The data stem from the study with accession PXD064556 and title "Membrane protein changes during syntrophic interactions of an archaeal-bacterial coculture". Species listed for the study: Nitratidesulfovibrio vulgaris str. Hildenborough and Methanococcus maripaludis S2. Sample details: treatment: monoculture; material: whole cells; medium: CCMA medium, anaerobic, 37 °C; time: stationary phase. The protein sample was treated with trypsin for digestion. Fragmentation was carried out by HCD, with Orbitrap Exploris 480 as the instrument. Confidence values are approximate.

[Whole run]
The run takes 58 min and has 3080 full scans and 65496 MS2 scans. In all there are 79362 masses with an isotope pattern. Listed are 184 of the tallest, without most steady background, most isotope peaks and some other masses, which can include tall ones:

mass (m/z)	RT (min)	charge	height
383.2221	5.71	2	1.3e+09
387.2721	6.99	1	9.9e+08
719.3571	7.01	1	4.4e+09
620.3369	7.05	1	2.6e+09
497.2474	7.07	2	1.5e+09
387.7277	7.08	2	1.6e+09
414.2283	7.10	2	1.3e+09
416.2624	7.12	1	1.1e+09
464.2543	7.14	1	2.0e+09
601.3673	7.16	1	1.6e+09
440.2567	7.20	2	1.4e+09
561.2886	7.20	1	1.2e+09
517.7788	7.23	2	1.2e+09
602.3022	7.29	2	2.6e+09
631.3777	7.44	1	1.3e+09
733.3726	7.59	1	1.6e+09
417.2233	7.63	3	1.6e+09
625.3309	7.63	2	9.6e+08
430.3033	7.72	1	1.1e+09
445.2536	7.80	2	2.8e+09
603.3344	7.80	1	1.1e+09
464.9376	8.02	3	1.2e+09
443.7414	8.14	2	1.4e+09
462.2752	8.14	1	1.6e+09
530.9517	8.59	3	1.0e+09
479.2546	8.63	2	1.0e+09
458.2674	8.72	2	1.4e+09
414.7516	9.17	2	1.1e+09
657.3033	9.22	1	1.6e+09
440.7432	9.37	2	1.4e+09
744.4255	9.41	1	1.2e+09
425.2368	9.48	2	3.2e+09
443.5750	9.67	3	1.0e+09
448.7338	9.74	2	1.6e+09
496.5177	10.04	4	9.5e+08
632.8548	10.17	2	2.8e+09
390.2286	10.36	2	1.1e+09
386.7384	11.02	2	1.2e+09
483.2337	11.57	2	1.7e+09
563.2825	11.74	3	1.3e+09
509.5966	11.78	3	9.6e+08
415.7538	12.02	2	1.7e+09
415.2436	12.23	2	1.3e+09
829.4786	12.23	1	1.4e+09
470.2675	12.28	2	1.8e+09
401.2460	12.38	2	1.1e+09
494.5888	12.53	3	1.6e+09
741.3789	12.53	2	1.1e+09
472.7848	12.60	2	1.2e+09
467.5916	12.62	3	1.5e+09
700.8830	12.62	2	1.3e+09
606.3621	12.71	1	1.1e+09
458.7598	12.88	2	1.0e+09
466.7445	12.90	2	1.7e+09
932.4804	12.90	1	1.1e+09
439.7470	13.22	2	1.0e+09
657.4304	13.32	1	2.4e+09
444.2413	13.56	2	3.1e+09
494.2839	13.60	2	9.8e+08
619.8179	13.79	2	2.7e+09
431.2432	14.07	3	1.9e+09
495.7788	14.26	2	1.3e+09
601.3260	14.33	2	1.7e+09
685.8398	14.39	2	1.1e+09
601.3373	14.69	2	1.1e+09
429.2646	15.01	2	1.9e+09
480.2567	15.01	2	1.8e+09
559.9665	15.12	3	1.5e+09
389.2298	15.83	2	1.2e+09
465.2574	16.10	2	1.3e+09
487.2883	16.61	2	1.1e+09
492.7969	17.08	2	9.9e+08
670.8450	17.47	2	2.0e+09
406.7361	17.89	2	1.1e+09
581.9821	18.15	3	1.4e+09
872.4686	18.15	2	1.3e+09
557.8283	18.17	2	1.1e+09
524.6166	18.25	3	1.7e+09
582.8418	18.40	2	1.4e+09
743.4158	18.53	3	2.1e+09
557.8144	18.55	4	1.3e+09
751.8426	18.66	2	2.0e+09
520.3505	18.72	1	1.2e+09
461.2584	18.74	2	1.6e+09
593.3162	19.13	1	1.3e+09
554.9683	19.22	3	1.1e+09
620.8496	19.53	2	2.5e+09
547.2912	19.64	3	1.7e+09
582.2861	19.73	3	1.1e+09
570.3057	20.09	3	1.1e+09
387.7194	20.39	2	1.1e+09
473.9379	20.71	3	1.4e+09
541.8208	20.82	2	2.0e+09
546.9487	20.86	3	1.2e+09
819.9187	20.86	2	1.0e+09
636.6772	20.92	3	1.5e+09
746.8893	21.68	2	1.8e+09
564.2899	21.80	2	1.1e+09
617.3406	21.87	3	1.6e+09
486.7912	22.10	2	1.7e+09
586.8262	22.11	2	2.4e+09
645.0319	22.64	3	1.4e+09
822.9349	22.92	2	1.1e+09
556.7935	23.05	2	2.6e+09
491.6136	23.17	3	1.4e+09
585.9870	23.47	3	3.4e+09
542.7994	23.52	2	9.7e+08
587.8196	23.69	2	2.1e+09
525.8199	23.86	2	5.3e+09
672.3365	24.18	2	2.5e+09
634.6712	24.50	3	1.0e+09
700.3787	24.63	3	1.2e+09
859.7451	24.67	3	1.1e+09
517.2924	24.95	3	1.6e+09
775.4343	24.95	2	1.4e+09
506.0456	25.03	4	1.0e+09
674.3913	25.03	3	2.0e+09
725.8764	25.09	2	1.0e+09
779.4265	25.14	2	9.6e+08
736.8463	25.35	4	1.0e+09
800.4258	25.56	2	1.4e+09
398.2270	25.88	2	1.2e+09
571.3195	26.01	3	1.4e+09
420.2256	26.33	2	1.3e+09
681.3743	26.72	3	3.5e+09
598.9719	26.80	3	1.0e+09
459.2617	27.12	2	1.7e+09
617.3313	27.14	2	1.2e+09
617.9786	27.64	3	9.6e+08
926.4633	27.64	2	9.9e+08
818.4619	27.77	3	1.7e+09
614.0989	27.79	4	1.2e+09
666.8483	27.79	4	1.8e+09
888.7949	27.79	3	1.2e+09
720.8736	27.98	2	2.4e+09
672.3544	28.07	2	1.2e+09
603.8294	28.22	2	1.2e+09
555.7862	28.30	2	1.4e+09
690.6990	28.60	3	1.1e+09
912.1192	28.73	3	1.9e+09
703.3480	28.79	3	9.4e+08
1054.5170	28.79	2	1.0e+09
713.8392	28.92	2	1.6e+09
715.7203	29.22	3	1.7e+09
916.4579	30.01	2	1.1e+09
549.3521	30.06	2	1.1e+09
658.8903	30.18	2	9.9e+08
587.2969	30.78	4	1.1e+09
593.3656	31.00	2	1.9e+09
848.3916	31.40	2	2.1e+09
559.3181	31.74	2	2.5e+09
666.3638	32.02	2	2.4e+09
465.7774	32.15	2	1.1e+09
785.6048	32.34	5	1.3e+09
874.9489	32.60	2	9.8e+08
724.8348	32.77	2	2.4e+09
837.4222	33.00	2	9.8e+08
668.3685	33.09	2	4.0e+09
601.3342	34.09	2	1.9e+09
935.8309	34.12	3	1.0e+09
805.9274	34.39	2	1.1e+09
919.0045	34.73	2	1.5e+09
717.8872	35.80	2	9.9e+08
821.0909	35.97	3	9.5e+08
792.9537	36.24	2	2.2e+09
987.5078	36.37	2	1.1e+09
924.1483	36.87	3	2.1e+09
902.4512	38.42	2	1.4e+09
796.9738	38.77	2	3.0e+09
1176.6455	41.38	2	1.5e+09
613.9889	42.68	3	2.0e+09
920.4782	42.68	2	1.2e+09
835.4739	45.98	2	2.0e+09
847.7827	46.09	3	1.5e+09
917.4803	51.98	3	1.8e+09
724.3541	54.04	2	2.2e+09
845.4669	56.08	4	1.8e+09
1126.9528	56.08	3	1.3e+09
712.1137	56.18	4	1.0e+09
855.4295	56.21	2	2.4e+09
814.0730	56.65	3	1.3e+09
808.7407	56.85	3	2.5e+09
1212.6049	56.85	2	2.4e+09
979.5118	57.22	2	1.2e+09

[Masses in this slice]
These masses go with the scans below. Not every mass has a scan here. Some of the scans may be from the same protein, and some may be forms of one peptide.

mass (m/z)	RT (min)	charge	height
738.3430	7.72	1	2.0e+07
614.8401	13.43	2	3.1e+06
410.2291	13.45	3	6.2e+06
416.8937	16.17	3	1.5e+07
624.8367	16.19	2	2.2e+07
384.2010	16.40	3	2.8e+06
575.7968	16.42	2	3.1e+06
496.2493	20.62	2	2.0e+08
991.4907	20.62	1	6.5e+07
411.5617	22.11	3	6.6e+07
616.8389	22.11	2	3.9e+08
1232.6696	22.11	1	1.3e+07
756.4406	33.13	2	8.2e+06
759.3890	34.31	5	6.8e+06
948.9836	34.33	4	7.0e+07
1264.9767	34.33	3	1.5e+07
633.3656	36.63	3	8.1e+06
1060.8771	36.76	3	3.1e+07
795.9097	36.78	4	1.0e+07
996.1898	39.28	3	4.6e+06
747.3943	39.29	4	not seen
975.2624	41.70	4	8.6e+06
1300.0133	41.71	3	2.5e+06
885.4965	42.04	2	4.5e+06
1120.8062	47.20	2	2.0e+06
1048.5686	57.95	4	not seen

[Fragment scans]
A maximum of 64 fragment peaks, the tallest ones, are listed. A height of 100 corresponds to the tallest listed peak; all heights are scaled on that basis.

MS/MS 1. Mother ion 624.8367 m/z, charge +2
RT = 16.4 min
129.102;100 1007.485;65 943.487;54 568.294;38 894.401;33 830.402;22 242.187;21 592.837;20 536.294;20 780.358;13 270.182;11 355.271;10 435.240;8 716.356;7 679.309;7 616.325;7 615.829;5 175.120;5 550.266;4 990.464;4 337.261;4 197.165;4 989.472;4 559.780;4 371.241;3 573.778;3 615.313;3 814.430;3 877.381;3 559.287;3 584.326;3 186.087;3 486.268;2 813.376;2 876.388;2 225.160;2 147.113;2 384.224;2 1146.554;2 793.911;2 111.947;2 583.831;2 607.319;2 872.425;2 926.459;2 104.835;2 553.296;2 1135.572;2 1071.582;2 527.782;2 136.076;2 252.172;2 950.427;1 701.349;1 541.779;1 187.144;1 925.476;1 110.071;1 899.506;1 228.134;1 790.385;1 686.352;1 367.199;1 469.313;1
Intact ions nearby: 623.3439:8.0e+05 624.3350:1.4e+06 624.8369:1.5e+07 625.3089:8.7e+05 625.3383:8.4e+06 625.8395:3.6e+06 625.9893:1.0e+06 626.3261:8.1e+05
Peak annotations: y(1) +R 175.120, y(3) +IM[Oxidation] 435.240, y(4) +D 550.266, y(5) +E 679.309, y(6) +T 780.358, y(7) +N 894.401, y(8) +L 1007.485, y(9) +K 1135.572, y(9) 2+ 568.294, b(2) +IK 242.187, b(3) +L 355.271, b(4) +N 469.313, b(7) +TED 814.430, y(3)-CH4SO 371.241, y(4)-CH4SO 486.268, y(5)-CH4SO 615.313, y(6)-CH4SO 716.356, y(7)-CH4SO 830.402, y(7)-H2O 876.388, y(7)-NH3 877.381, y(8)-CH4SO 943.487, y(8)-H2O 989.472, y(8)-NH3 990.464, y(9)-CH4SO 1071.582, y(9)-CH4SO 2+ 536.294, y(9)-H2O 2+ 559.287, y(9)-NH3 2+ 559.780, b(2)-NH3 225.160, b(3)-H2O 337.261, prec-CH4SO 2+ 592.837, prec-H2O 2+ 615.829, prec-NH3 2+ 616.325, internal LN 228.134
Peptide: IKLNTEDIM[Oxidation]R - 0.99
Source protein: Probable transcription termination protein NusA (nusA, Q6LXI5)

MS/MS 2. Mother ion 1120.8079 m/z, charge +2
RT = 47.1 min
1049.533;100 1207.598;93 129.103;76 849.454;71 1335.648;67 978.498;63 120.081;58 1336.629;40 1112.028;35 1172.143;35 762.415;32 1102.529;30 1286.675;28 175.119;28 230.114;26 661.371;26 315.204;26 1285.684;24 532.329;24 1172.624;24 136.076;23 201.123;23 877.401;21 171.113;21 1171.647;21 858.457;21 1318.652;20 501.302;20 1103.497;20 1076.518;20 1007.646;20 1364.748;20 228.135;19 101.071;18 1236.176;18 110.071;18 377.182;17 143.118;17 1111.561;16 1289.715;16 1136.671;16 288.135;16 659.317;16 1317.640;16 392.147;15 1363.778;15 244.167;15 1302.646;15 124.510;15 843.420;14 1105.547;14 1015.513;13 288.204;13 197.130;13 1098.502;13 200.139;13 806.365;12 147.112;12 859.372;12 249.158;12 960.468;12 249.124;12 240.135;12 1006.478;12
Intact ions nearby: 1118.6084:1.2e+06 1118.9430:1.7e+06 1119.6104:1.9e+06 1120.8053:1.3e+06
Peak annotations: none
Peptide: unassigned

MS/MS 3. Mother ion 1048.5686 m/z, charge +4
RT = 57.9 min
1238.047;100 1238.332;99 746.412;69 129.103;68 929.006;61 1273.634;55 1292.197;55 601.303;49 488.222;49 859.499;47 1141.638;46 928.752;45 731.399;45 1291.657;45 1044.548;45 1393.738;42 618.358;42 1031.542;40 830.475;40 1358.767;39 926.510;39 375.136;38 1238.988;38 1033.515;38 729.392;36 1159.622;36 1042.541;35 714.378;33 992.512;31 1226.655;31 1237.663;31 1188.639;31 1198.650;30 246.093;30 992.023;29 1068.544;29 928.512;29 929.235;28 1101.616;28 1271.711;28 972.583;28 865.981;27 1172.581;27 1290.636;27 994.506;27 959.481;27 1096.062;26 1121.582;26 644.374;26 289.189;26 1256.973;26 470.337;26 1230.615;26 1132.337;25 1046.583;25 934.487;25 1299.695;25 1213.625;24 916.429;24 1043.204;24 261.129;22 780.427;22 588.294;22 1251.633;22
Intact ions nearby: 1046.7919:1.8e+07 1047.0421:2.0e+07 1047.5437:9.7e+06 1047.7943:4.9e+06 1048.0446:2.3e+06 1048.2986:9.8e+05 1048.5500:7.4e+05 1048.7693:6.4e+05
Peak annotations: none
Peptide: no peptide assigned

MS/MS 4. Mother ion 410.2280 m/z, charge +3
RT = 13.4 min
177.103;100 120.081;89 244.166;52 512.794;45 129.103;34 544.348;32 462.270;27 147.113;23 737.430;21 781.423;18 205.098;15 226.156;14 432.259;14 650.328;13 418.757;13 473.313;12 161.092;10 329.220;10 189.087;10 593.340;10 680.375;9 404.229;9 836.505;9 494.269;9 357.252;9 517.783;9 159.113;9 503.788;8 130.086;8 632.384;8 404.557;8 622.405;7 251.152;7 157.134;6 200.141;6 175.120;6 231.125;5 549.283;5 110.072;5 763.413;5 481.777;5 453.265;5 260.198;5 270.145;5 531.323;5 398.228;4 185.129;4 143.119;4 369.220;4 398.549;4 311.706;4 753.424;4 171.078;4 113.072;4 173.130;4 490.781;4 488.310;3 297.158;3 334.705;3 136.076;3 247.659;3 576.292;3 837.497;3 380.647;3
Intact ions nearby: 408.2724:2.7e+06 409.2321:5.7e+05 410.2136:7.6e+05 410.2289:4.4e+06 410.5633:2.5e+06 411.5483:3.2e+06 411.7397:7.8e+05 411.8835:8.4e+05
Peak annotations: y(1) +K 147.113, y(2) +P 244.166, y(3) +L 357.252, y(4) 2+ +H 247.659, y(5) +K 622.405, y(5) 2+ 311.706, y(6) +D 737.430, y(6) 2+ 369.220, y(7) +V 836.505, y(7) 2+ 418.757, y(8) 2+ +S 462.270, y(9) 2+ +T 512.794, b(2) +GF 205.098, y(1)-H2O 129.103, y(1)-NH3 130.086, y(2)-H2O 226.156, y(8)-H2O 2+ 453.265, y(9)-H2O 2+ 503.788, a(2) 177.103, prec-H2O 3+ 404.229, prec-NH3 3+ 404.557, internal TS-CO 161.092, internal TS-H2O 171.078, internal TS 189.087, internal HL 251.152, imm H 110.072, imm F 120.081
Peptide: GFTSVDKHLPK - 0.99
Source protein: Aspartate/glutamate/uridylate kinase (MMP1399, Q6LXF2)

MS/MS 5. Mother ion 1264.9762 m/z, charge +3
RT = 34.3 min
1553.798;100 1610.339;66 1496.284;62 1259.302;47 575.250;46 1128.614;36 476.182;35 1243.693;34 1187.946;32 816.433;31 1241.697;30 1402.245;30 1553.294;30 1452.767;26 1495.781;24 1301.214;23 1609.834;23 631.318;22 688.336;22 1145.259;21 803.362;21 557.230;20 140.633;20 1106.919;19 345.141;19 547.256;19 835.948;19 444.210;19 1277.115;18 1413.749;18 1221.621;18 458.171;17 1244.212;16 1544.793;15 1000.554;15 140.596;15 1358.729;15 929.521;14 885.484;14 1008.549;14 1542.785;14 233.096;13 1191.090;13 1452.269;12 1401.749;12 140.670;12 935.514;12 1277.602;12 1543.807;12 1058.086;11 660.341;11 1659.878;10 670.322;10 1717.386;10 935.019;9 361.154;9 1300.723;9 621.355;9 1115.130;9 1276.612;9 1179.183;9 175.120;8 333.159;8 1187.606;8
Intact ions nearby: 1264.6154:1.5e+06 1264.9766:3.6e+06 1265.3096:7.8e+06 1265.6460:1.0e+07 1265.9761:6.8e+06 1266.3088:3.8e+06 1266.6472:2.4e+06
Peak annotations: y(1) +R 175.120, y(6) 631.318, y(8) +GK 816.433, y(9) +I 929.521, y(10) +A 1000.554, y(12) +GA 1128.614, y(13) +I 1241.697, y(13) 2+ 621.355, y(15) +GD 1413.749, y(16) +E 1542.785, y(17) 2+ +K 835.948, y(18) 2+ +V 885.484, y(19) 2+ +V 935.019, y(20) 2+ +F 1008.549, y(21) 2+ +V 1058.086, y(25) 2+ 1300.723, y(27) 2+ +SD 1401.749, y(28) 2+ +T 1452.269, y(29) 2+ +S 1495.781, y(30) 2+ +D 1553.294, y(31) 2+ +I 1609.834, y(35) 3+ 1187.606, b(2) +MT 233.096, b(4) +GA 361.154, b(5) +D 476.182, b(6) +V 575.250, b(7) +I 688.336, b(8) +D 803.362, b(24) 2+ 1276.612, y(30)-NH3 2+ 1544.793, b(5)-H2O 458.171, b(7)-H2O 670.322, a(4) 333.159, a(6) 547.256, a(7) 660.341, prec-NH3 3+ 1259.302, internal TGAD 345.141, y(19) 2+ iso1 935.514, y(35) 3+ iso1 1187.946, b(24) 2+ iso1 1277.115, y(25) 2+ iso1 1301.214, y(27) 2+ iso1 1402.245, y(28) 2+ iso1 1452.767, y(29) 2+ iso1 1496.284, y(30) 2+ iso1 1553.798, y(31) 2+ iso1 1610.339
Peptide: MTGADVIDSTSDDEKIVFVVKEGDIGAAIGKGGENVR - 0.99
Source protein: Probable transcription termination protein NusA (nusA, Q6LXI5)

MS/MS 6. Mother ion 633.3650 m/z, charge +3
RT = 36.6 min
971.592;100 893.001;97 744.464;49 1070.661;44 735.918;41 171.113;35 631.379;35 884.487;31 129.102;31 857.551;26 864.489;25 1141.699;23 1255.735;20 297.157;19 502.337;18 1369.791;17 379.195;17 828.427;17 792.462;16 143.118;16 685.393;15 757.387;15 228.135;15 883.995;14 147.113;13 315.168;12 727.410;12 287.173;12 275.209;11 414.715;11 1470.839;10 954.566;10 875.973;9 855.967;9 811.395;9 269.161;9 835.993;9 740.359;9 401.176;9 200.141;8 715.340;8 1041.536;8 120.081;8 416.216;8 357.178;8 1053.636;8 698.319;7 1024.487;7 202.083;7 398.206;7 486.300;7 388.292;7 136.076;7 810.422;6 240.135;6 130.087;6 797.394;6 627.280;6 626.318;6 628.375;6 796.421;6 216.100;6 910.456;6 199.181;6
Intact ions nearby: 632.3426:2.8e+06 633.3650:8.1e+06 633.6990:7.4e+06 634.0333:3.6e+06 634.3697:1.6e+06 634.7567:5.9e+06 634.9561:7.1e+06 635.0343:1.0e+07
Peak annotations: y(1) +K 147.113, y(2) +K 275.209, y(3) +L 388.292, y(4) +N 502.337, y(5) +E 631.379, y(6) +L 744.464, y(7) +L 857.551, y(8) +N 971.592, y(8) 2+ 486.300, y(9) +V 1070.661, y(10) +A 1141.699, y(11) +N 1255.735, y(11) 2+ 628.375, y(12) +N 1369.791, y(12) 2+ 685.393, y(13) +T 1470.839, y(13) 2+ 735.918, y(14) 2+ +L 792.462, y(16) 2+ +GS 864.489, y(17) 2+ +G 893.001, b(2) +IG 171.113, b(3) +G 228.135, b(4) +S 315.168, b(8) 757.387, b(9) +A 828.427, b(11) +VN 1041.536, y(1)-H2O 129.102, y(1)-NH3 130.087, y(8)-NH3 954.566, y(9)-NH3 1053.636, y(13)-NH3 2+ 727.410, y(17)-H2O 2+ 883.995, y(17)-NH3 2+ 884.487, b(4)-H2O 297.157, b(7)-NH3 626.318, b(8)-NH3 740.359, b(9)-NH3 811.395, a(2) 143.118, a(3) 200.141, a(4) 287.173, internal GGS 202.083, internal TN 216.100, internal LEN 357.178, internal TNNA 401.176, internal SLTN 416.216
Peptide: IGGSLTNNAVNLLENLKK - 0.50 / IGGSLTNNAVNILENLKK - 0.50
Source protein: Aspartate/glutamate/uridylate kinase (MMP1399, Q6LXF2)

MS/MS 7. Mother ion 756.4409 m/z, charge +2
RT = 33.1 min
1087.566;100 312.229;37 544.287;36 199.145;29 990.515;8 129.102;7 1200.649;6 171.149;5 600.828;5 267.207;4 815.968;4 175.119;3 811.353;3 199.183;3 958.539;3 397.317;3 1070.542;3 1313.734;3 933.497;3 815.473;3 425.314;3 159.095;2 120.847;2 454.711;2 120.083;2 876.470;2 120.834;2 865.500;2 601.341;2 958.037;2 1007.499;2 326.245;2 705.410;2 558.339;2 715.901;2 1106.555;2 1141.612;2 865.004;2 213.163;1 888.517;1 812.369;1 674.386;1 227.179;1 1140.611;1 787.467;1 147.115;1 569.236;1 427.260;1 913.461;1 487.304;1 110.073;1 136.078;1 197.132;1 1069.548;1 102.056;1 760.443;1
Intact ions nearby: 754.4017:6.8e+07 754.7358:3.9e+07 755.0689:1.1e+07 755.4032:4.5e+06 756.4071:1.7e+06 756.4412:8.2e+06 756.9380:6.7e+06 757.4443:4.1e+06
Peak annotations: y(1) +R 175.119, y(4) +NVV 487.304, y(5) +A 558.339, y(6) +F 705.410, y(8) +GN 876.470, y(9) +G 933.497, y(10) +G 990.515, y(11) +P 1087.566, y(11) 2+ 544.287, y(12) +I 1200.649, y(12) 2+ 600.828, y(13) +I 1313.734, b(2) +VV 199.145, b(3) +I 312.229, b(4) +I 425.314, y(11)-NH3 1070.542, a(2) 171.149, a(4) 397.317, internal VII 326.245, imm F 120.083
Peptide: VVIIPGGGNFANVVR - 0.99
Source protein: Aspartate/glutamate/uridylate kinase (MMP1399, Q6LXF2)
Likely co-fragmented peptide: SQSHEIEPVVWVGKEGIEKTIEEIKR/4 at m/z 755.91, with b(5) 569.236, y(5) 674.386, y(6) 787.467, y(7) 888.517, b(10) 1106.555

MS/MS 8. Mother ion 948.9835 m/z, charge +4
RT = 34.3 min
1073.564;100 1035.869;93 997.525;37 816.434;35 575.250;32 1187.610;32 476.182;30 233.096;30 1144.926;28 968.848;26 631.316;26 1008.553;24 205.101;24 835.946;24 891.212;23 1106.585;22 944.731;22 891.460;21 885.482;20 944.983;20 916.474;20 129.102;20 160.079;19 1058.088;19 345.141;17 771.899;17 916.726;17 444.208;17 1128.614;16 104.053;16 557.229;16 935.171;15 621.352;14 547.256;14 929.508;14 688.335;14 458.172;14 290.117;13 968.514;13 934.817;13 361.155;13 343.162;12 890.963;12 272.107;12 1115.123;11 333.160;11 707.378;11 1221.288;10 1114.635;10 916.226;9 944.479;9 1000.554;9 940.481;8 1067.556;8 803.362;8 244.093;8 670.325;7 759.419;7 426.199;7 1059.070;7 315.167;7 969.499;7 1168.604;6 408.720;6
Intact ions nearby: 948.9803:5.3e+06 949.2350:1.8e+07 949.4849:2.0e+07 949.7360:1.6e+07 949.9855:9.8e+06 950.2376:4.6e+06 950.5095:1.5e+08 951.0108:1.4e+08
The same neutral mass as scan 5, at another charge and at about the same time. Recurring here: that scan's y(10), y(12), y(13) 2+, y(17) 2+, y(18) 2+, y(20) 2+, y(21) 2+ and y(35) 3+.
Peak annotations: y(6) 631.316, y(7) +K 759.419, y(8) +G 816.434, y(8) 2+ 408.720, y(9) +I 929.508, y(10) +A 1000.554, y(12) +GA 1128.614, y(13) 2+ +I 621.352, y(15) 2+ +GD 707.378, y(16) 2+ +E 771.899, y(17) 2+ +K 835.946, y(18) 2+ +V 885.482, y(20) 2+ +FV 1008.553, y(21) 2+ +V 1058.088, y(22) 2+ +I 1114.635, y(28) 3+ 968.514, y(29) 3+ +S 997.525, y(30) 3+ +D 1035.869, y(31) 3+ +I 1073.564, y(32) 3+ +V 1106.585, y(33) 3+ +D 1144.926, y(34) 3+ +A 1168.604, y(35) 3+ +G 1187.610, y(35) 4+ 890.963, y(36) 3+ +T 1221.288, y(36) 4+ 916.226, b(2) +MT 233.096, b(3) +G 290.117, b(4) +A 361.155, b(5) +D 476.182, b(6) +V 575.250, b(7) +I 688.335, b(8) +D 803.362, b(3)-H2O 272.107, b(5)-H2O 458.172, b(7)-H2O 670.325, a(2) 205.101, a(4) 333.160, a(6) 547.256, prec-H2O 4+ 944.479, prec-NH3 4+ 944.731, internal EN 244.093, internal KEG 315.167, internal ENV 343.162, internal TGAD 345.141, imm M 104.053, y(35) 4+ iso1 891.212, y(35) 4+ iso2 891.460, y(36) 4+ iso1 916.474, y(36) 4+ iso2 916.726, prec-NH3 4+ iso1 944.983, y(28) 3+ iso1 968.848
Peptide: MTGADVIDSTSDDEKIVFVVKEGDIGAAIGKGGENVR - 0.99
Source protein: Probable transcription termination protein NusA (nusA, Q6LXI5)

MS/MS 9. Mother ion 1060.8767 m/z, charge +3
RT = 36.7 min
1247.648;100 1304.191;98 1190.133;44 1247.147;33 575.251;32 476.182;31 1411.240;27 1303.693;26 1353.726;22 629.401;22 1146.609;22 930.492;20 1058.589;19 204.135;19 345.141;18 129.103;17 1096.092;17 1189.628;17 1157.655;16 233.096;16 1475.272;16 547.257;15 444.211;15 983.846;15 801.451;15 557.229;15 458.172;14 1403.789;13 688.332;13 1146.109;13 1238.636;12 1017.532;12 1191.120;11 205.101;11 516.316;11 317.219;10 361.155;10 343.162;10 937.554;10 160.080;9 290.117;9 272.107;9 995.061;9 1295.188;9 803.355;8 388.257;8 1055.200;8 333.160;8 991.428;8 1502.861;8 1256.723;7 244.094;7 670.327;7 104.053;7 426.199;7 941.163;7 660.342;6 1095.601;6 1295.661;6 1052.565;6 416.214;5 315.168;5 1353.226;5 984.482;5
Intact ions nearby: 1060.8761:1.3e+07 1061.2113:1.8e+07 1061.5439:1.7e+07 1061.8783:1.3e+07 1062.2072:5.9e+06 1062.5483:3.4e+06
Compared with scan 8, this peptide measures about 612.30 Da lighter. Recurring here: scan 8's b(2), b(3), b(4), b(5), b(6), b(7) and b(8). Shifted by that mass: scan 8's y(8) to 204.135 (y(2) here), y(9) to 317.219 (y(3) here), y(10) to 388.257 (y(4) here), y(12) to 516.316 (y(6) here).
Peak annotations: y(2) +GK 204.135, y(3) +I 317.219, y(4) +A 388.257, y(6) +GA 516.316, y(7) +I 629.401, y(9) +GD 801.451, y(10) +E 930.492, y(11) +K 1058.589, y(12) +V 1157.655, y(13) +V 1256.723, y(14) +F 1403.789, y(15) +V 1502.861, y(21) 2+ 1095.601, y(22) 2+ +T 1146.109, y(23) 2+ +S 1189.628, y(24) 2+ +D 1247.147, y(25) 2+ +I 1303.693, y(26) 2+ +V 1353.226, b(2) +MT 233.096, b(3) +G 290.117, b(4) +A 361.155, b(5) +D 476.182, b(6) +V 575.251, b(7) +I 688.332, b(8) +D 803.355, y(1)-H2O 129.103, y(24)-NH3 2+ 1238.636, b(3)-H2O 272.107, b(5)-H2O 458.172, b(7)-H2O 670.327, a(2) 205.101, a(4) 333.160, a(6) 547.257, a(7) 660.342, prec-NH3 3+ 1055.200, internal GAD 244.094, internal KEG 315.168, internal GADV 343.162, internal TGAD 345.141, imm M 104.053, y(22) 2+ iso1 1146.609, y(23) 2+ iso1 1190.133
Peptide: MTGADVIDSTSDDEKIVFVVKEGDIGAAIGK - 0.99
Source protein: Probable transcription termination protein NusA (nusA, Q6LXI5)

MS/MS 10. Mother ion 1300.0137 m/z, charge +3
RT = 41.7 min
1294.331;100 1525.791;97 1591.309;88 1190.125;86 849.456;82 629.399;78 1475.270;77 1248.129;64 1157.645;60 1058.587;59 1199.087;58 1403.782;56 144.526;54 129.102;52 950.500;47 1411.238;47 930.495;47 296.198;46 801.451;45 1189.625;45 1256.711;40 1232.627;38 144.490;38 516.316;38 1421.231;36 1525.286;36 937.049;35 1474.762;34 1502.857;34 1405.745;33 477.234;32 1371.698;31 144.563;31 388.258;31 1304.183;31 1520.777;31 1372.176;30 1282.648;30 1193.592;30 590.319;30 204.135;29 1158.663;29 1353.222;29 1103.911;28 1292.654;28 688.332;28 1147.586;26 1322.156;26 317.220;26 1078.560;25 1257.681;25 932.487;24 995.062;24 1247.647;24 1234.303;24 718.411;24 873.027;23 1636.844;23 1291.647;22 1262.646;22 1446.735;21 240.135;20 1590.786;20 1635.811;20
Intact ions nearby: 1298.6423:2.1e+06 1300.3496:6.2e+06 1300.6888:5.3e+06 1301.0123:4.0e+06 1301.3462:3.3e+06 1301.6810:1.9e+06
Compared with scan 9, this peptide measures about 717.41 Da heavier. The peaks in common include scan 9's y(10), y(11), y(12), y(13), y(14), y(15), y(23) 2+ and y(26) 2+. Shifted by that mass: that scan's b(2) to 950.500 (b(8) here), b(4) to 1078.560 (b(10) here), b(5) to 1193.592 (b(11) here), b(6) to 1292.654 (b(12) here), b(7) to 1405.745 (b(13) here).
Peak annotations: y(2) +GK 204.135, y(3) +I 317.220, y(4) +A 388.258, y(6) +GA 516.316, y(7) +I 629.399, y(9) +GD 801.451, y(10) +E 930.495, y(11) +K 1058.587, y(12) +V 1157.645, y(13) +V 1256.711, y(14) +F 1403.782, y(15) +V 1502.857, y(18) 2+ +EKI 937.049, y(23) 2+ 1189.625, y(26) 2+ +VID 1353.222, y(29) 2+ +GAD 1474.762, y(30) 2+ +T 1525.286, y(31) 2+ +M 1590.786, b(5) 590.319, b(6) +K 718.411, b(7) +M 849.456, b(8) +T 950.500, b(10) +GA 1078.560, b(11) +D 1193.592, b(12) +V 1292.654, b(13) +I 1405.745, b(14) +D 1520.777, b(23) 2+ 1248.129, y(1)-H2O 129.102, b(3)-H2O 296.198, b(8)-H2O 932.487, prec-NH3 3+ 1294.331, internal SLFE 477.234, y(23) 2+ iso1 1190.125, y(29) 2+ iso1 1475.270, y(30) 2+ iso1 1525.791
Peptide: ISLFEKMTGADVIDSTSDDEKIVFVVKEGDIGAAIGK - 0.99
Source protein: Probable transcription termination protein NusA (nusA, Q6LXI5)

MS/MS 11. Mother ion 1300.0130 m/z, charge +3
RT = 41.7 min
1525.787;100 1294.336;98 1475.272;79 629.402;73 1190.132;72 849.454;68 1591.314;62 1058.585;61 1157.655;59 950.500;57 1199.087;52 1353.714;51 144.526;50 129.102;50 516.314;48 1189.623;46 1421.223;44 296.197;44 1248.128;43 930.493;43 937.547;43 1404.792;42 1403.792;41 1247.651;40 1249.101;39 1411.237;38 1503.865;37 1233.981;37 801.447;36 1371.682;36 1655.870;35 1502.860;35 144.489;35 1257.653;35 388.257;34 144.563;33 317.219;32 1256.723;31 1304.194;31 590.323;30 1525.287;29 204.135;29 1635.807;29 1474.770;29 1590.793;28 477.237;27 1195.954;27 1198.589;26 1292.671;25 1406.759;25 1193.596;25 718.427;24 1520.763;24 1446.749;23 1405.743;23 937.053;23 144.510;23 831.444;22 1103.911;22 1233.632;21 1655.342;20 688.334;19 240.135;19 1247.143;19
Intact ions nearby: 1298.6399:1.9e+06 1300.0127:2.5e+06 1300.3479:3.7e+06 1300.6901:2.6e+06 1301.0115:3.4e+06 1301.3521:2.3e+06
The same precursor as scan 10 and at about the same time. The peaks in common include scan 10's y(13), y(14), y(15), y(18) 2+, y(23) 2+, y(29) 2+, y(30) 2+ and y(31) 2+.
Peak annotations: y(2) +GK 204.135, y(3) +I 317.219, y(4) +A 388.257, y(6) +GA 516.314, y(7) +I 629.402, y(9) +GD 801.447, y(10) +E 930.493, y(11) +K 1058.585, y(12) +V 1157.655, y(13) +V 1256.723, y(14) +F 1403.792, y(15) +V 1502.860, y(18) 2+ +EKI 937.053, y(23) 2+ 1189.623, y(24) 2+ +D 1247.143, y(29) 2+ 1474.770, y(30) 2+ +T 1525.287, y(31) 2+ +M 1590.793, b(5) 590.323, b(6) +K 718.427, b(7) +M 849.454, b(8) +T 950.500, b(11) +GAD 1193.596, b(12) +V 1292.671, b(13) +I 1405.743, b(14) +D 1520.763, b(22) 2+ 1198.589, b(23) 2+ +V 1248.128, y(1)-H2O 129.102, b(3)-H2O 296.197, b(7)-H2O 831.444, prec-NH3 3+ 1294.336, internal SLFE 477.237, y(23) 2+ iso1 1190.132, b(22) 2+ iso1 1199.087, y(24) 2+ iso1 1247.651, y(14) iso1 1404.792, y(29) 2+ iso1 1475.272, y(15) iso1 1503.865, y(30) 2+ iso1 1525.787
Peptide: ISLFEKMTGADVIDSTSDDEKIVFVVKEGDIGAAIGK - 0.99
Source protein: Probable transcription termination protein NusA (nusA, Q6LXI5)

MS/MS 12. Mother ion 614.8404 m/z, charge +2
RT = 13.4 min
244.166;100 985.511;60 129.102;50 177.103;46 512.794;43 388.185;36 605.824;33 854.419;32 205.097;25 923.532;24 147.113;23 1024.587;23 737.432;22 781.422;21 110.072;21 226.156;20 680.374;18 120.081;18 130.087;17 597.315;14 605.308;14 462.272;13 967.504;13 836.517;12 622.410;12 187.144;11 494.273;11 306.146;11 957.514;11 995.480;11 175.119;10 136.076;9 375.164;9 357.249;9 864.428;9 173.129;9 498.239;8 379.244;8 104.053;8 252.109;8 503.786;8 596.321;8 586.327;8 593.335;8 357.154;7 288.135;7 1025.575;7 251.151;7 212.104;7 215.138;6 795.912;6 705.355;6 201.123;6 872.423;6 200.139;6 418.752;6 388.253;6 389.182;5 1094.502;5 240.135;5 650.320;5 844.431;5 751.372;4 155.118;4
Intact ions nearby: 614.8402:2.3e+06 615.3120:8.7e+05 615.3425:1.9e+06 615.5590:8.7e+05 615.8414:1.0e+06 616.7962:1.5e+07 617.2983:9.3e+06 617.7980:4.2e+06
Same neutral mass as scan 4, at another charge and at about the same time. Shared peaks include that scan's y(1), y(2), y(3), y(5), y(6), y(7) 2+, y(8) 2+ and y(9) 2+.
Peak annotations: y(1) +K 147.113, y(2) +P 244.166, y(3) +L 357.249, y(5) +KH 622.410, y(6) +D 737.432, y(7) 2+ +V 418.752, y(8) +S 923.532, y(8) 2+ 462.272, y(9) +T 1024.587, y(9) 2+ 512.794, y(10) 2+ +F 586.327, b(2) +GF 205.097, b(3) +T 306.146, b(8) 872.423, b(9) +L 985.511, y(1)-H2O 129.102, y(1)-NH3 130.087, y(2)-H2O 226.156, y(9)-H2O 2+ 503.786, b(3)-H2O 288.135, b(4)-H2O 375.164, b(8)-H2O 854.419, b(9)-H2O 967.504, a(2) 177.103, a(8) 844.431, a(9) 957.514, internal HL 251.151, internal KHL 379.244, internal DKHL 494.273, imm H 110.072, imm F 120.081
Peptide: GFTSVDKHLPK - 0.99
Source protein: Aspartate/glutamate/uridylate kinase (MMP1399, Q6LXF2)

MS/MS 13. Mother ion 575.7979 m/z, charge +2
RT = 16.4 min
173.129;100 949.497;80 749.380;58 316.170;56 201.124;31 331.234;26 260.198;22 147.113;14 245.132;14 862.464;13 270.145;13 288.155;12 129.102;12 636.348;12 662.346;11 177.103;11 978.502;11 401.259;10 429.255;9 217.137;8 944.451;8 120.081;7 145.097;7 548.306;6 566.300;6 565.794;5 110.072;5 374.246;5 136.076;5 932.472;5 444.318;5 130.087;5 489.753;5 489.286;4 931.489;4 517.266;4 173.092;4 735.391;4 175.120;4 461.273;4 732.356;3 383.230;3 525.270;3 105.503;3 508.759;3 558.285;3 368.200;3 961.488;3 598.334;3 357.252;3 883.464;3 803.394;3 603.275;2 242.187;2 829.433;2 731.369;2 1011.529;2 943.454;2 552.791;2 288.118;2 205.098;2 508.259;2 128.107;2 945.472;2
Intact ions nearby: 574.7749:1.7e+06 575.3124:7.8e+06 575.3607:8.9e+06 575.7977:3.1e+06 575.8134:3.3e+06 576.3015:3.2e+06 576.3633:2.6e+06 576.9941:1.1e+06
Peak annotations: y(1) +R 175.120, y(3) +AK 374.246, y(4) +D 489.286, y(5) +F 636.348, y(8) +DNL 978.502, y(8) 2+ 489.753, y(9) 2+ +A 525.270, b(2) +TA 173.092, b(3) +D 288.118, y(8)-NH3 961.488, a(2) 145.097, imm F 120.081
Peptide: TADNLFDAKR - 0.90
Source protein: Aspartate/glutamate/uridylate kinase (MMP1399, Q6LXF2)

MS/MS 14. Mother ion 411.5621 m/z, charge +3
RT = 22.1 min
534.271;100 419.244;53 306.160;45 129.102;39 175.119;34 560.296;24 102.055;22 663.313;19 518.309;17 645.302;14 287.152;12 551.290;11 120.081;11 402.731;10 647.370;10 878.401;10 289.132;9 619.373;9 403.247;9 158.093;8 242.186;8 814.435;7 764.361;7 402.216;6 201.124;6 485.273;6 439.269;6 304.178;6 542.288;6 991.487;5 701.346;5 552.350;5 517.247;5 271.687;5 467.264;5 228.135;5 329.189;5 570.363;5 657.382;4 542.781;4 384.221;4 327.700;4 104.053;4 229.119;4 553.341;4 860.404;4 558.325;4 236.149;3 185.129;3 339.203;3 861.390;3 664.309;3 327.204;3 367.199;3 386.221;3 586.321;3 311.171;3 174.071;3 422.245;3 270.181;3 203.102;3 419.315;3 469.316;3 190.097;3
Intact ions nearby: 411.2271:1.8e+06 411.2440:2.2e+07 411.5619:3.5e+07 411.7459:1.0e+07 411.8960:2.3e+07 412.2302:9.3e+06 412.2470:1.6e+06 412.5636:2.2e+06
Against scan 1, this peptide measures about 15.99 Da lighter. Recurring here: that scan's b(2), b(4), b(7) and y(1). Shifted by that mass: scan 1's y(3) to 419.244, y(4) to 534.271, y(5) to 663.313, y(6) to 764.361, y(7) to 878.401.
Peak annotations: y(1) +R 175.119, y(2) +M 306.160, y(3) +I 419.244, y(4) +D 534.271, y(5) +E 663.313, y(6) +T 764.361, y(7) +N 878.401, y(8) +L 991.487, y(9) 2+ +K 560.296, b(2) +IK 242.186, b(4) +LN 469.316, b(5) +T 570.363, b(7) +ED 814.435, y(1)-NH3 158.093, y(2)-NH3 289.132, y(3)-NH3 402.216, y(4)-NH3 517.247, y(5)-H2O 645.302, y(9)-H2O 2+ 551.290, b(5)-H2O 552.350, b(5)-NH3 553.341, internal DI-CO 201.124, internal LN 228.135, internal DI 229.119, imm E 102.055, imm M 104.053
Peptide: IKLNTEDIMR - 0.99
Source protein: Probable transcription termination protein NusA (nusA, Q6LXI5)

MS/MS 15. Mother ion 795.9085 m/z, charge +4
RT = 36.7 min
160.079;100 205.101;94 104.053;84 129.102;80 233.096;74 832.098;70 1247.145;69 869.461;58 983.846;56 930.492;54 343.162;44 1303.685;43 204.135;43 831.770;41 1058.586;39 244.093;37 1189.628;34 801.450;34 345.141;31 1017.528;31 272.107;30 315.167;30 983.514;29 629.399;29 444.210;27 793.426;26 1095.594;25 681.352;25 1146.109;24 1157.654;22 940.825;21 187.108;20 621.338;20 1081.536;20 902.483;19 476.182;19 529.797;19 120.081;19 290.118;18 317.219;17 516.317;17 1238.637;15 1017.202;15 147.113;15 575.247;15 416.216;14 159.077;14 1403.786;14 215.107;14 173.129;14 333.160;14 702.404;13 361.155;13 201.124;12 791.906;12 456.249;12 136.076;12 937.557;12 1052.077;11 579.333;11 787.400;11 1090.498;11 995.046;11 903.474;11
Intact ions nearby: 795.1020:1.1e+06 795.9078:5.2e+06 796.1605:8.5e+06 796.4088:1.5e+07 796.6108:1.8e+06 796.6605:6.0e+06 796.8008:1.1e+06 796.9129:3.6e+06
Same neutral mass as scan 9, in a different charge state and at about the same time. Recurring here: scan 9's y(11), y(12), y(14), y(21) 2+, y(22) 2+, y(23) 2+, y(24) 2+ and y(25) 2+.
Peak annotations: y(1) +K 147.113, y(2) +G 204.135, y(3) +I 317.219, y(6) +GAA 516.317, y(7) +I 629.399, y(9) +GD 801.450, y(10) +E 930.492, y(11) +K 1058.586, y(11) 2+ 529.797, y(12) +V 1157.654, y(12) 2+ 579.333, y(14) +FV 1403.786, y(14) 2+ 702.404, y(20) 2+ 1052.077, y(21) 2+ +S 1095.594, y(22) 2+ +T 1146.109, y(23) 2+ +S 1189.628, y(23) 3+ 793.426, y(24) 2+ +D 1247.145, y(24) 3+ 831.770, y(25) 2+ +I 1303.685, y(25) 3+ 869.461, y(26) 3+ +V 902.483, y(27) 3+ +D 940.825, y(29) 3+ +GA 983.514, y(30) 3+ +T 1017.202, b(2) +MT 233.096, b(3) +G 290.118, b(4) +A 361.155, b(5) +D 476.182, b(6) +V 575.247, y(1)-H2O 129.102, y(2)-NH3 187.108, y(24)-NH3 2+ 1238.637, b(3)-H2O 272.107, a(2) 205.101, a(4) 333.160, internal TG 159.077, internal GAD 244.093, internal KEG 315.167, internal GADV 343.162, internal TGAD 345.141, imm M 104.053, imm F 120.081, y(24) 3+ iso1 832.098, y(29) 3+ iso1 983.846, y(30) 3+ iso1 1017.528
Peptide: MTGADVIDSTSDDEKIVFVVKEGDIGAAIGK - 0.99
Source protein: Probable transcription termination protein NusA (nusA, Q6LXI5)

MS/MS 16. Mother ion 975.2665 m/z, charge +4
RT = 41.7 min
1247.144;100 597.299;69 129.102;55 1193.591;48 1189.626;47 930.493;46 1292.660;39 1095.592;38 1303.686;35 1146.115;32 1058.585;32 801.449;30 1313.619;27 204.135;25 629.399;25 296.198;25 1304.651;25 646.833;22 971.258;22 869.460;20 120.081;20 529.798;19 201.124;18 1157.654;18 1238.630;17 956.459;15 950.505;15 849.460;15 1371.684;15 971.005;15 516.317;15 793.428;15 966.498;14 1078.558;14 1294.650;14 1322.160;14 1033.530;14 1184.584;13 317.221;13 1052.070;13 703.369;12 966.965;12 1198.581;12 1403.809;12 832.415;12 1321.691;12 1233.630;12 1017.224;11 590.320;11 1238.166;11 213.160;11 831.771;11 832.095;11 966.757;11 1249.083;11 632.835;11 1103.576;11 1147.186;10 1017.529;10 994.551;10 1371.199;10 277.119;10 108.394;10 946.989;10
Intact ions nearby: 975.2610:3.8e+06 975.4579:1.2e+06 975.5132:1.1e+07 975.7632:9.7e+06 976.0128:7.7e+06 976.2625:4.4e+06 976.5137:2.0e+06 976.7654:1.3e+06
Same neutral mass as scan 10, in a different charge state and at about the same time. Shared peaks include scan 10's y(6), y(7), y(9), y(10), y(11), y(12), y(14) and y(23) 2+.
Peak annotations: y(2) +GK 204.135, y(3) +I 317.221, y(6) +GAA 516.317, y(7) +I 629.399, y(9) +GD 801.449, y(10) +E 930.493, y(11) +K 1058.585, y(11) 2+ 529.798, y(12) +V 1157.654, y(14) +FV 1403.809, y(19) 2+ 994.551, y(20) 2+ +D 1052.070, y(21) 2+ +S 1095.592, y(22) 2+ +T 1146.115, y(23) 2+ +S 1189.626, y(23) 3+ 793.428, y(24) 2+ +D 1247.144, y(24) 3+ 831.771, y(25) 2+ +I 1303.686, y(25) 3+ 869.460, y(32) 3+ 1103.576, y(36) 4+ 946.989, b(2) +IS 201.124, b(5) +LFE 590.320, b(7) +KM 849.460, b(8) +T 950.505, b(10) +GA 1078.558, b(11) +D 1193.591, b(11) 2+ 597.299, b(12) +V 1292.660, b(12) 2+ 646.833, b(13) 2+ +I 703.369, b(22) 2+ 1198.581, b(23) 3+ +V 832.415, b(25) 2+ +FV 1371.199, y(1)-H2O 129.102, y(24)-NH3 2+ 1238.630, b(3)-H2O 296.198, prec-NH3 4+ 971.005, internal VI 213.160, internal FE 277.119, imm F 120.081, prec-NH3 4+ iso1 971.258
Peptide: ISLFEKMTGADVIDSTSDDEKIVFVVKEGDIGAAIGK - 0.90
Source protein: Probable transcription termination protein NusA (nusA, Q6LXI5)

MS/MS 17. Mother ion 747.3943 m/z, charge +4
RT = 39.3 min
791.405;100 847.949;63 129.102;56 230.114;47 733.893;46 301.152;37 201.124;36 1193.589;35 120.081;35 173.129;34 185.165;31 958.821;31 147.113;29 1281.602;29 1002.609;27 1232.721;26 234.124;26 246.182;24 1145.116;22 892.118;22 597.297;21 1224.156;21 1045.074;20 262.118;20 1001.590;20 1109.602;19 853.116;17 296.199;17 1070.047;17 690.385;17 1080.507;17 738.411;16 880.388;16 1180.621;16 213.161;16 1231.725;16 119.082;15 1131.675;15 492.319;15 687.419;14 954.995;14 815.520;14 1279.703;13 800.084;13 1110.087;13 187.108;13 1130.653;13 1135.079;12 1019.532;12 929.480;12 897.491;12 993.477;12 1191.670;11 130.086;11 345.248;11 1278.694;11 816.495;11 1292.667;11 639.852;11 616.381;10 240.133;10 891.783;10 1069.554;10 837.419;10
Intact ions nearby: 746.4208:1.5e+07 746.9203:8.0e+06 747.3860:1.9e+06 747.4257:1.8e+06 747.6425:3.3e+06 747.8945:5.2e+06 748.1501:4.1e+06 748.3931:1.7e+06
Relative to scan 11, the neutral mass is about 911.47 Da lighter. Recurring here: scan 11's b(11) and b(12). Moved by the same mass, divided by the ion's charge: that scan's y(11) to 147.113 (y(1) here), y(12) to 246.182 (y(2) here), y(13) to 345.248 (y(3) here), y(14) to 492.319 (y(4) here), y(23) 2+ to 733.893 (y(13) 2+ here).
Peak annotations: y(1) +K 147.113, y(2) +V 246.182, y(3) +V 345.248, y(3) 2+ 173.129, y(4) +F 492.319, y(5) 2+ +V 296.199, y(10) 1191.670, y(11) +S 1278.694, y(11) 2+ 639.852, y(13) 2+ +ST 733.893, y(14) 2+ +D 791.405, y(15) 2+ +I 847.949, y(16) 2+ +V 897.491, y(17) 2+ +D 954.995, y(20) 2+ +TGA 1069.554, y(21) 2+ +M 1135.079, y(24) 3+ +FEK 891.783, y(25) 3+ +L 929.480, b(2) +IS 201.124, b(11) 1193.589, b(11) 2+ 597.297, b(12) +V 1292.667, y(1)-H2O 129.102, y(1)-NH3 130.086, internal VI-CO 185.165, internal VI 213.161, internal TGA 230.114, imm F 120.081, y(24) 3+ iso1 892.118, y(20) 2+ iso1 1070.047, y(11) iso1 1279.703
Peptide: ISLFEKMTGADVIDSTSDDEKIVFVVK - 0.99
Source protein: Probable transcription termination protein NusA (nusA, Q6LXI5)

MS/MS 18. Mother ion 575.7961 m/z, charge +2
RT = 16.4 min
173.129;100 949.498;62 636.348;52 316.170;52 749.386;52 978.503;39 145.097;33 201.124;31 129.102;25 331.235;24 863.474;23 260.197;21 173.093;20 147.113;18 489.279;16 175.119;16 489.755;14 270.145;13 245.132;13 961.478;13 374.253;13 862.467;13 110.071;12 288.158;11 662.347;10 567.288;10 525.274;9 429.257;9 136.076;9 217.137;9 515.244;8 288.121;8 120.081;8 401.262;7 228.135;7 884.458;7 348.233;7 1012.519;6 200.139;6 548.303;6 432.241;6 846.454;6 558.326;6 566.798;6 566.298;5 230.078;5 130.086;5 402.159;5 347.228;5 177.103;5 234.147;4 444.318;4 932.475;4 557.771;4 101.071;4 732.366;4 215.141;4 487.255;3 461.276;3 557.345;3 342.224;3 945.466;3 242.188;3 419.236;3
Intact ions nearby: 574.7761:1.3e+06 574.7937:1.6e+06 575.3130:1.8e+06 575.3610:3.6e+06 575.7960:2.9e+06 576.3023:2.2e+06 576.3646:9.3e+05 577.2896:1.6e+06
The same precursor as scan 13 and at about the same time. Recurring here: that scan's b(3), y(1), y(3), y(4), y(5), y(8), y(8) 2+ and y(9) 2+.
Peak annotations: y(1) +R 175.119, y(3) +AK 374.253, y(4) +D 489.279, y(5) +F 636.348, y(7) +NL 863.474, y(7) 2+ 432.241, y(8) +D 978.503, y(8) 2+ 489.755, y(9) 2+ +A 525.274, b(2) +TA 173.093, b(3) +D 288.121, b(4) +N 402.159, b(5) +L 515.244, y(7)-NH3 846.454, y(8)-NH3 961.478, a(2) 145.097, a(5) 487.255, prec-H2O 2+ 566.798, prec-NH3 2+ 567.288, imm F 120.081
Peptide: TADNLFDAKR - 0.99
Source protein: Aspartate/glutamate/uridylate kinase (MMP1399, Q6LXF2)

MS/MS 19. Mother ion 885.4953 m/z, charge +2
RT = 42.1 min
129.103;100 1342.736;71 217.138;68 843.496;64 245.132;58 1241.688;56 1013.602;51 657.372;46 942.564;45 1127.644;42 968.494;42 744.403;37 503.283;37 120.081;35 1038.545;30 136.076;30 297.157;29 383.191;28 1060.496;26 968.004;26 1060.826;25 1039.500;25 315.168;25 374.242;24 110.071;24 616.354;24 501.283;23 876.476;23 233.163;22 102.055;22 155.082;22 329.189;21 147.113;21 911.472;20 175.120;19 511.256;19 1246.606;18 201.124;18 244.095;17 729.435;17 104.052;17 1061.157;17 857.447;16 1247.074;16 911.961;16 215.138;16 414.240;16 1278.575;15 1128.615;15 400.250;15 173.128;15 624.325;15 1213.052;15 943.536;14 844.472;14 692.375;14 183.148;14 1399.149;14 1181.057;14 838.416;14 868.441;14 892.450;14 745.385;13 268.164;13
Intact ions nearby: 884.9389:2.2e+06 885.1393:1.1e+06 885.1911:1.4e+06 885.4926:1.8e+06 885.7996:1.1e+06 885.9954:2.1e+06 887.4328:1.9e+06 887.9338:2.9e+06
Peak annotations: y(1) +K 147.113, y(3) +NL 374.242, y(4) +E 503.283, y(7) +NLL 843.496, y(8) +V 942.564, y(9) +A 1013.602, y(10) +N 1127.644, y(11) +N 1241.688, y(12) +T 1342.736, b(4) 315.168, y(1)-H2O 129.103, b(4)-H2O 297.157, imm E 102.055
Peptide: IGGSLTNNAVNLLENLK - 0.50 / IGGSLTNNAVNILENLK - 0.50
Source protein: Aspartate/glutamate/uridylate kinase (MMP1399, Q6LXF2)

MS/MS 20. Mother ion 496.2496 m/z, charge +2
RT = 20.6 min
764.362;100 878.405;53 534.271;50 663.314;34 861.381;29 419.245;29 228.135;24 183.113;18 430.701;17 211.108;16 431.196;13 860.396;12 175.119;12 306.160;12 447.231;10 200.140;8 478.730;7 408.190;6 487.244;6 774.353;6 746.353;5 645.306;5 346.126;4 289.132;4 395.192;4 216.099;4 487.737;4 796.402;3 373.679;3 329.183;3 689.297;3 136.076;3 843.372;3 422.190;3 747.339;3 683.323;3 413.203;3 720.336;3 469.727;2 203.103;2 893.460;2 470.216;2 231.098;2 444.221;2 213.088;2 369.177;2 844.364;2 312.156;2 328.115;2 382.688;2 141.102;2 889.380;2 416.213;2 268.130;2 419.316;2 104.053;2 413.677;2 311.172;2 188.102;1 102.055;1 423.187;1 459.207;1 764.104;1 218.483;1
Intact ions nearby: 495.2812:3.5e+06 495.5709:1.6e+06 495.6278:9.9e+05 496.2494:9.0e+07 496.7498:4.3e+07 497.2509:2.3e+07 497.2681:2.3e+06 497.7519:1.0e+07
Compared with scan 14, the neutral mass is about 241.18 Da lighter. Recurring here: that scan's y(1), y(2), y(3), y(4), y(5), y(6) and y(7). Shifted by that mass: that scan's b(4) to 228.135 (b(2) here), b(5) to 329.183 (b(3) here).
Peak annotations: y(1) +R 175.119, y(2) +M 306.160, y(3) +I 419.245, y(4) +D 534.271, y(5) +E 663.314, y(6) +T 764.362, y(6) 2+ 382.688, y(7) +N 878.405, b(2) +LN 228.135, b(3) +T 329.183, y(2)-NH3 289.132, y(5)-H2O 645.306, y(6)-H2O 746.353, y(6)-NH3 747.339, y(6)-H2O 2+ 373.679, y(7)-H2O 860.396, y(7)-NH3 861.381, y(7)-H2O 2+ 430.701, y(7)-NH3 2+ 431.196, b(2)-NH3 211.108, b(3)-H2O 311.172, b(3)-NH3 312.156, a(2) 200.140, prec-H2O 2+ 487.244, prec-NH3 2+ 487.737, internal NT-CO 188.102, internal TE-CO 203.103, internal TE-H2O 213.088, internal NT 216.099, internal TE 231.098, internal TED-H2O 328.115, internal TED 346.126, internal TEDI 459.207, imm E 102.055, imm M 104.053
Peptide: LNTEDIMR - 0.99
Source protein: Probable transcription termination protein NusA (nusA, Q6LXI5)

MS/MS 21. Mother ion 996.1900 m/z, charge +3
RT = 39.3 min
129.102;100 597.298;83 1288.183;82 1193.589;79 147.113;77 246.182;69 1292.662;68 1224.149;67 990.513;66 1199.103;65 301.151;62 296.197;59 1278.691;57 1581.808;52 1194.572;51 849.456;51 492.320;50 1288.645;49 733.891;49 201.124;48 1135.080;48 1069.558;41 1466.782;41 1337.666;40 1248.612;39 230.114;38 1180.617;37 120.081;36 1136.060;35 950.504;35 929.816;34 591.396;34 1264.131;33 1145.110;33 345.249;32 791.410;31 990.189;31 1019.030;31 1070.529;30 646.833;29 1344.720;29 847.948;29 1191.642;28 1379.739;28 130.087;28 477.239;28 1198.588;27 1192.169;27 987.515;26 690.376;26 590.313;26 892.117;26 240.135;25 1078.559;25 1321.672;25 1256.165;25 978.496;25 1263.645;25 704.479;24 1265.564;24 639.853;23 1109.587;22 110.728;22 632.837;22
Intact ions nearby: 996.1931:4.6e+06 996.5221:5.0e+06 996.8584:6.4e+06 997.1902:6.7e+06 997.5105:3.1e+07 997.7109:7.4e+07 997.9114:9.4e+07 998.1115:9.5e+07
The same neutral mass as scan 17, in a different charge state and at about the same time. Shared peaks include that scan's y(5) 2+, y(11), y(11) 2+, y(13) 2+, y(14) 2+, y(15) 2+, y(20) 2+ and y(21) 2+.
Peak annotations: y(1) +K 147.113, y(2) +V 246.182, y(3) +V 345.249, y(4) +F 492.320, y(5) +V 591.396, y(5) 2+ 296.197, y(6) +I 704.479, y(10) 1191.642, y(11) +S 1278.691, y(11) 2+ 639.853, y(12) +T 1379.739, y(12) 2+ 690.376, y(13) +S 1466.782, y(13) 2+ 733.891, y(14) +D 1581.808, y(14) 2+ 791.410, y(15) 2+ +I 847.948, y(18) 2+ +ADV 990.513, y(19) 2+ +G 1019.030, y(20) 2+ +T 1069.558, y(21) 2+ +M 1135.080, y(22) 2+ +K 1199.103, y(23) 2+ +E 1263.645, b(2) +IS 201.124, b(5) +LFE 590.313, b(7) +KM 849.456, b(8) +T 950.504, b(10) +GA 1078.559, b(11) +D 1193.589, b(11) 2+ 597.298, b(12) +V 1292.662, b(12) 2+ 646.833, b(22) 2+ 1198.588, b(24) 2+ +VF 1321.672, y(1)-H2O 129.102, y(1)-NH3 130.087, prec-H2O 3+ 990.189, internal TGA 230.114, internal SLFE 477.239, imm F 120.081
Peptide: ISLFEKMTGADVIDSTSDDEKIVFVVK - 0.99
Source protein: Probable transcription termination protein NusA (nusA, Q6LXI5)

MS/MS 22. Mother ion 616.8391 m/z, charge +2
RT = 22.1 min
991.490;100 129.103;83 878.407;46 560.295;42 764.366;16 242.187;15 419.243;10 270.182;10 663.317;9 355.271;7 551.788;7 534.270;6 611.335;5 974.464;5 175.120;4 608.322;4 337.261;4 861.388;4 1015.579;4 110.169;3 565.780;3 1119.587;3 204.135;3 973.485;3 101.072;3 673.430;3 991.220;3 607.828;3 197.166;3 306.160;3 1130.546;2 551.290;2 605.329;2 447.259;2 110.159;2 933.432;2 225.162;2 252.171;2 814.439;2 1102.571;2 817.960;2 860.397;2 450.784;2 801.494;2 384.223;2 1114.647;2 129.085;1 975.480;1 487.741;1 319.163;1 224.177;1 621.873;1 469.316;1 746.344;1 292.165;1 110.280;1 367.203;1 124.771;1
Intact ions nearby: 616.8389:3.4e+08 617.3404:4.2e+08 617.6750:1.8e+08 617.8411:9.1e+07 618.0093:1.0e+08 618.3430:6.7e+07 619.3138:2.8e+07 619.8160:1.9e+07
The same neutral mass as scan 14, at another charge and at about the same time. Recurring here: that scan's y(2), y(3), y(4), y(5), y(6), y(7), y(8) and y(9) 2+.
Peak annotations: y(1) +R 175.120, y(2) +M 306.160, y(3) +I 419.243, y(4) +D 534.270, y(5) +E 663.317, y(6) +T 764.366, y(7) +N 878.407, y(8) +L 991.490, y(9) +K 1119.587, y(9) 2+ 560.295, b(2) +IK 242.187, b(3) +L 355.271, b(4) +N 469.316, b(7) +TED 814.439, y(6)-H2O 746.344, y(7)-H2O 860.397, y(7)-NH3 861.388, y(8)-H2O 973.485, y(8)-NH3 974.464, y(8)-NH3 2+ 487.741, y(9)-NH3 1102.571, y(9)-H2O 2+ 551.290, y(9)-NH3 2+ 551.788, b(2)-H2O 224.177, b(2)-NH3 225.162, b(3)-H2O 337.261, prec-H2O 2+ 607.828, prec-NH3 2+ 608.322
Peptide: IKLNTEDIMR - 0.99
Source protein: Probable transcription termination protein NusA (nusA, Q6LXI5)
Likely co-fragmented peptide: QSGTAYKVDVQLLKDGK/3 at m/z 617.34, with y(2) 204.135, y(3) 319.163, y(4) 447.259, y(6) 673.430, y(9) 1015.579, y(10) 1114.647

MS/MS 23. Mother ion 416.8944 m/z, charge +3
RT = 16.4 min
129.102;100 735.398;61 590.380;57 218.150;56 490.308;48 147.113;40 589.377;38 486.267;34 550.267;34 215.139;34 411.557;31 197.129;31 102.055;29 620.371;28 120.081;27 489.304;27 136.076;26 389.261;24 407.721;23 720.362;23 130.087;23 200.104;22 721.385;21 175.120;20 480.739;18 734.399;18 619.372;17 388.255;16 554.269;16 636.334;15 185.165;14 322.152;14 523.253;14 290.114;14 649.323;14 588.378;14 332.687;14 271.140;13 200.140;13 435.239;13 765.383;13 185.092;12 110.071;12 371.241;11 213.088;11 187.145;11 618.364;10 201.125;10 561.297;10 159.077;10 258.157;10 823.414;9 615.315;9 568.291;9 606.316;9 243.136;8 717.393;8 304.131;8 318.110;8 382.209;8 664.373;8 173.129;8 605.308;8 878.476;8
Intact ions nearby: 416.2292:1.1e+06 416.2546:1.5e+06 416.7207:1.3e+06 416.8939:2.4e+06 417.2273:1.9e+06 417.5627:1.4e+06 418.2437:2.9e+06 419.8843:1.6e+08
Same neutral mass as scan 1, at another charge and at about the same time. Shared peaks include that scan's y(1), y(3), y(4) and y(9) 2+.
Peak annotations: y(1) +R 175.120, y(2) +M[Oxidation] 322.152, y(3) +I 435.239, y(4) +D 550.267, y(9) 2+ 568.291, b(7) 2+ 407.721, y(2)-CH4SO 258.157, y(3)-CH4SO 371.241, y(4)-CH4SO 486.267, y(5)-CH4SO 615.315, imm E 102.055
Peptide: IKLNTEDIM[Oxidation]R - 0.90
Source protein: Probable transcription termination protein NusA (nusA, Q6LXI5)

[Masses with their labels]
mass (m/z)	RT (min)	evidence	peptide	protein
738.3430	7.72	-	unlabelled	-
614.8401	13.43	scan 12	GFTSVDKHLPK	Aspartate/glutamate/uridylate kinase (Q6LXF2)
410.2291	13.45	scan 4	GFTSVDKHLPK	Aspartate/glutamate/uridylate kinase (Q6LXF2)
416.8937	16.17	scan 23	IKLNTEDIM[Oxidation]R	nusA
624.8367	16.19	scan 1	IKLNTEDIM[Oxidation]R	nusA
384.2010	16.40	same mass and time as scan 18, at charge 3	TADNLFDAKR	Aspartate/glutamate/uridylate kinase (Q6LXF2)
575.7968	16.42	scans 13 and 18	TADNLFDAKR	Aspartate/glutamate/uridylate kinase (Q6LXF2)
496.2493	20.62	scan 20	LNTEDIMR	nusA
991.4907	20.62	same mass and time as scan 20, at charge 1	LNTEDIMR	nusA
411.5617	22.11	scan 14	IKLNTEDIMR	nusA
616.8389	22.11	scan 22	IKLNTEDIMR	nusA
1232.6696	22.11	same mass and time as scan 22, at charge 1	IKLNTEDIMR	nusA
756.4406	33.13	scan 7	VVIIPGGGNFANVVR	Aspartate/glutamate/uridylate kinase (Q6LXF2)
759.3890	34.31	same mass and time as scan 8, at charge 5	MTGADVIDSTSDDEKIVFVVKEGDIGAAIGKGGENVR	nusA
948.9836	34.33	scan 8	MTGADVIDSTSDDEKIVFVVKEGDIGAAIGKGGENVR	nusA
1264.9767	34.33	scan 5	MTGADVIDSTSDDEKIVFVVKEGDIGAAIGKGGENVR	nusA
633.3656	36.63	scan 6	IGGSLTNNAVNLLENLKK (I or L uncertain)	Aspartate/glutamate/uridylate kinase (Q6LXF2)
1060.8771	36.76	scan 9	MTGADVIDSTSDDEKIVFVVKEGDIGAAIGK	nusA
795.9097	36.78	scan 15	MTGADVIDSTSDDEKIVFVVKEGDIGAAIGK	nusA
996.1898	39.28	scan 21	ISLFEKMTGADVIDSTSDDEKIVFVVK	nusA
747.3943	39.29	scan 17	ISLFEKMTGADVIDSTSDDEKIVFVVK	nusA
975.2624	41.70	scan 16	ISLFEKMTGADVIDSTSDDEKIVFVVKEGDIGAAIGK	nusA
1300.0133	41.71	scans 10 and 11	ISLFEKMTGADVIDSTSDDEKIVFVVKEGDIGAAIGK	nusA
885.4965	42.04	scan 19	IGGSLTNNAVNLLENLK (I or L uncertain)	Aspartate/glutamate/uridylate kinase (Q6LXF2)
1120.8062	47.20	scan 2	unlabelled	-
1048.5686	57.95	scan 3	unlabelled	-

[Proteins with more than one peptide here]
- Scans 1, 5, 8, 9, 10, 11, 14, 15, 16, 17, 20, 21, 22 and 23: 6 peptides of Probable transcription termination protein NusA (nusA, Q6LXI5). These scans cover residues 3-55 of its 173 residues.
- Scans 4, 6, 7, 12, 13, 18 and 19: 5 peptides of Aspartate/glutamate/uridylate kinase (MMP1399, Q6LXF2). These scans cover residues 9-26, 31-45, 81-90 and 165-175 of its 212 residues.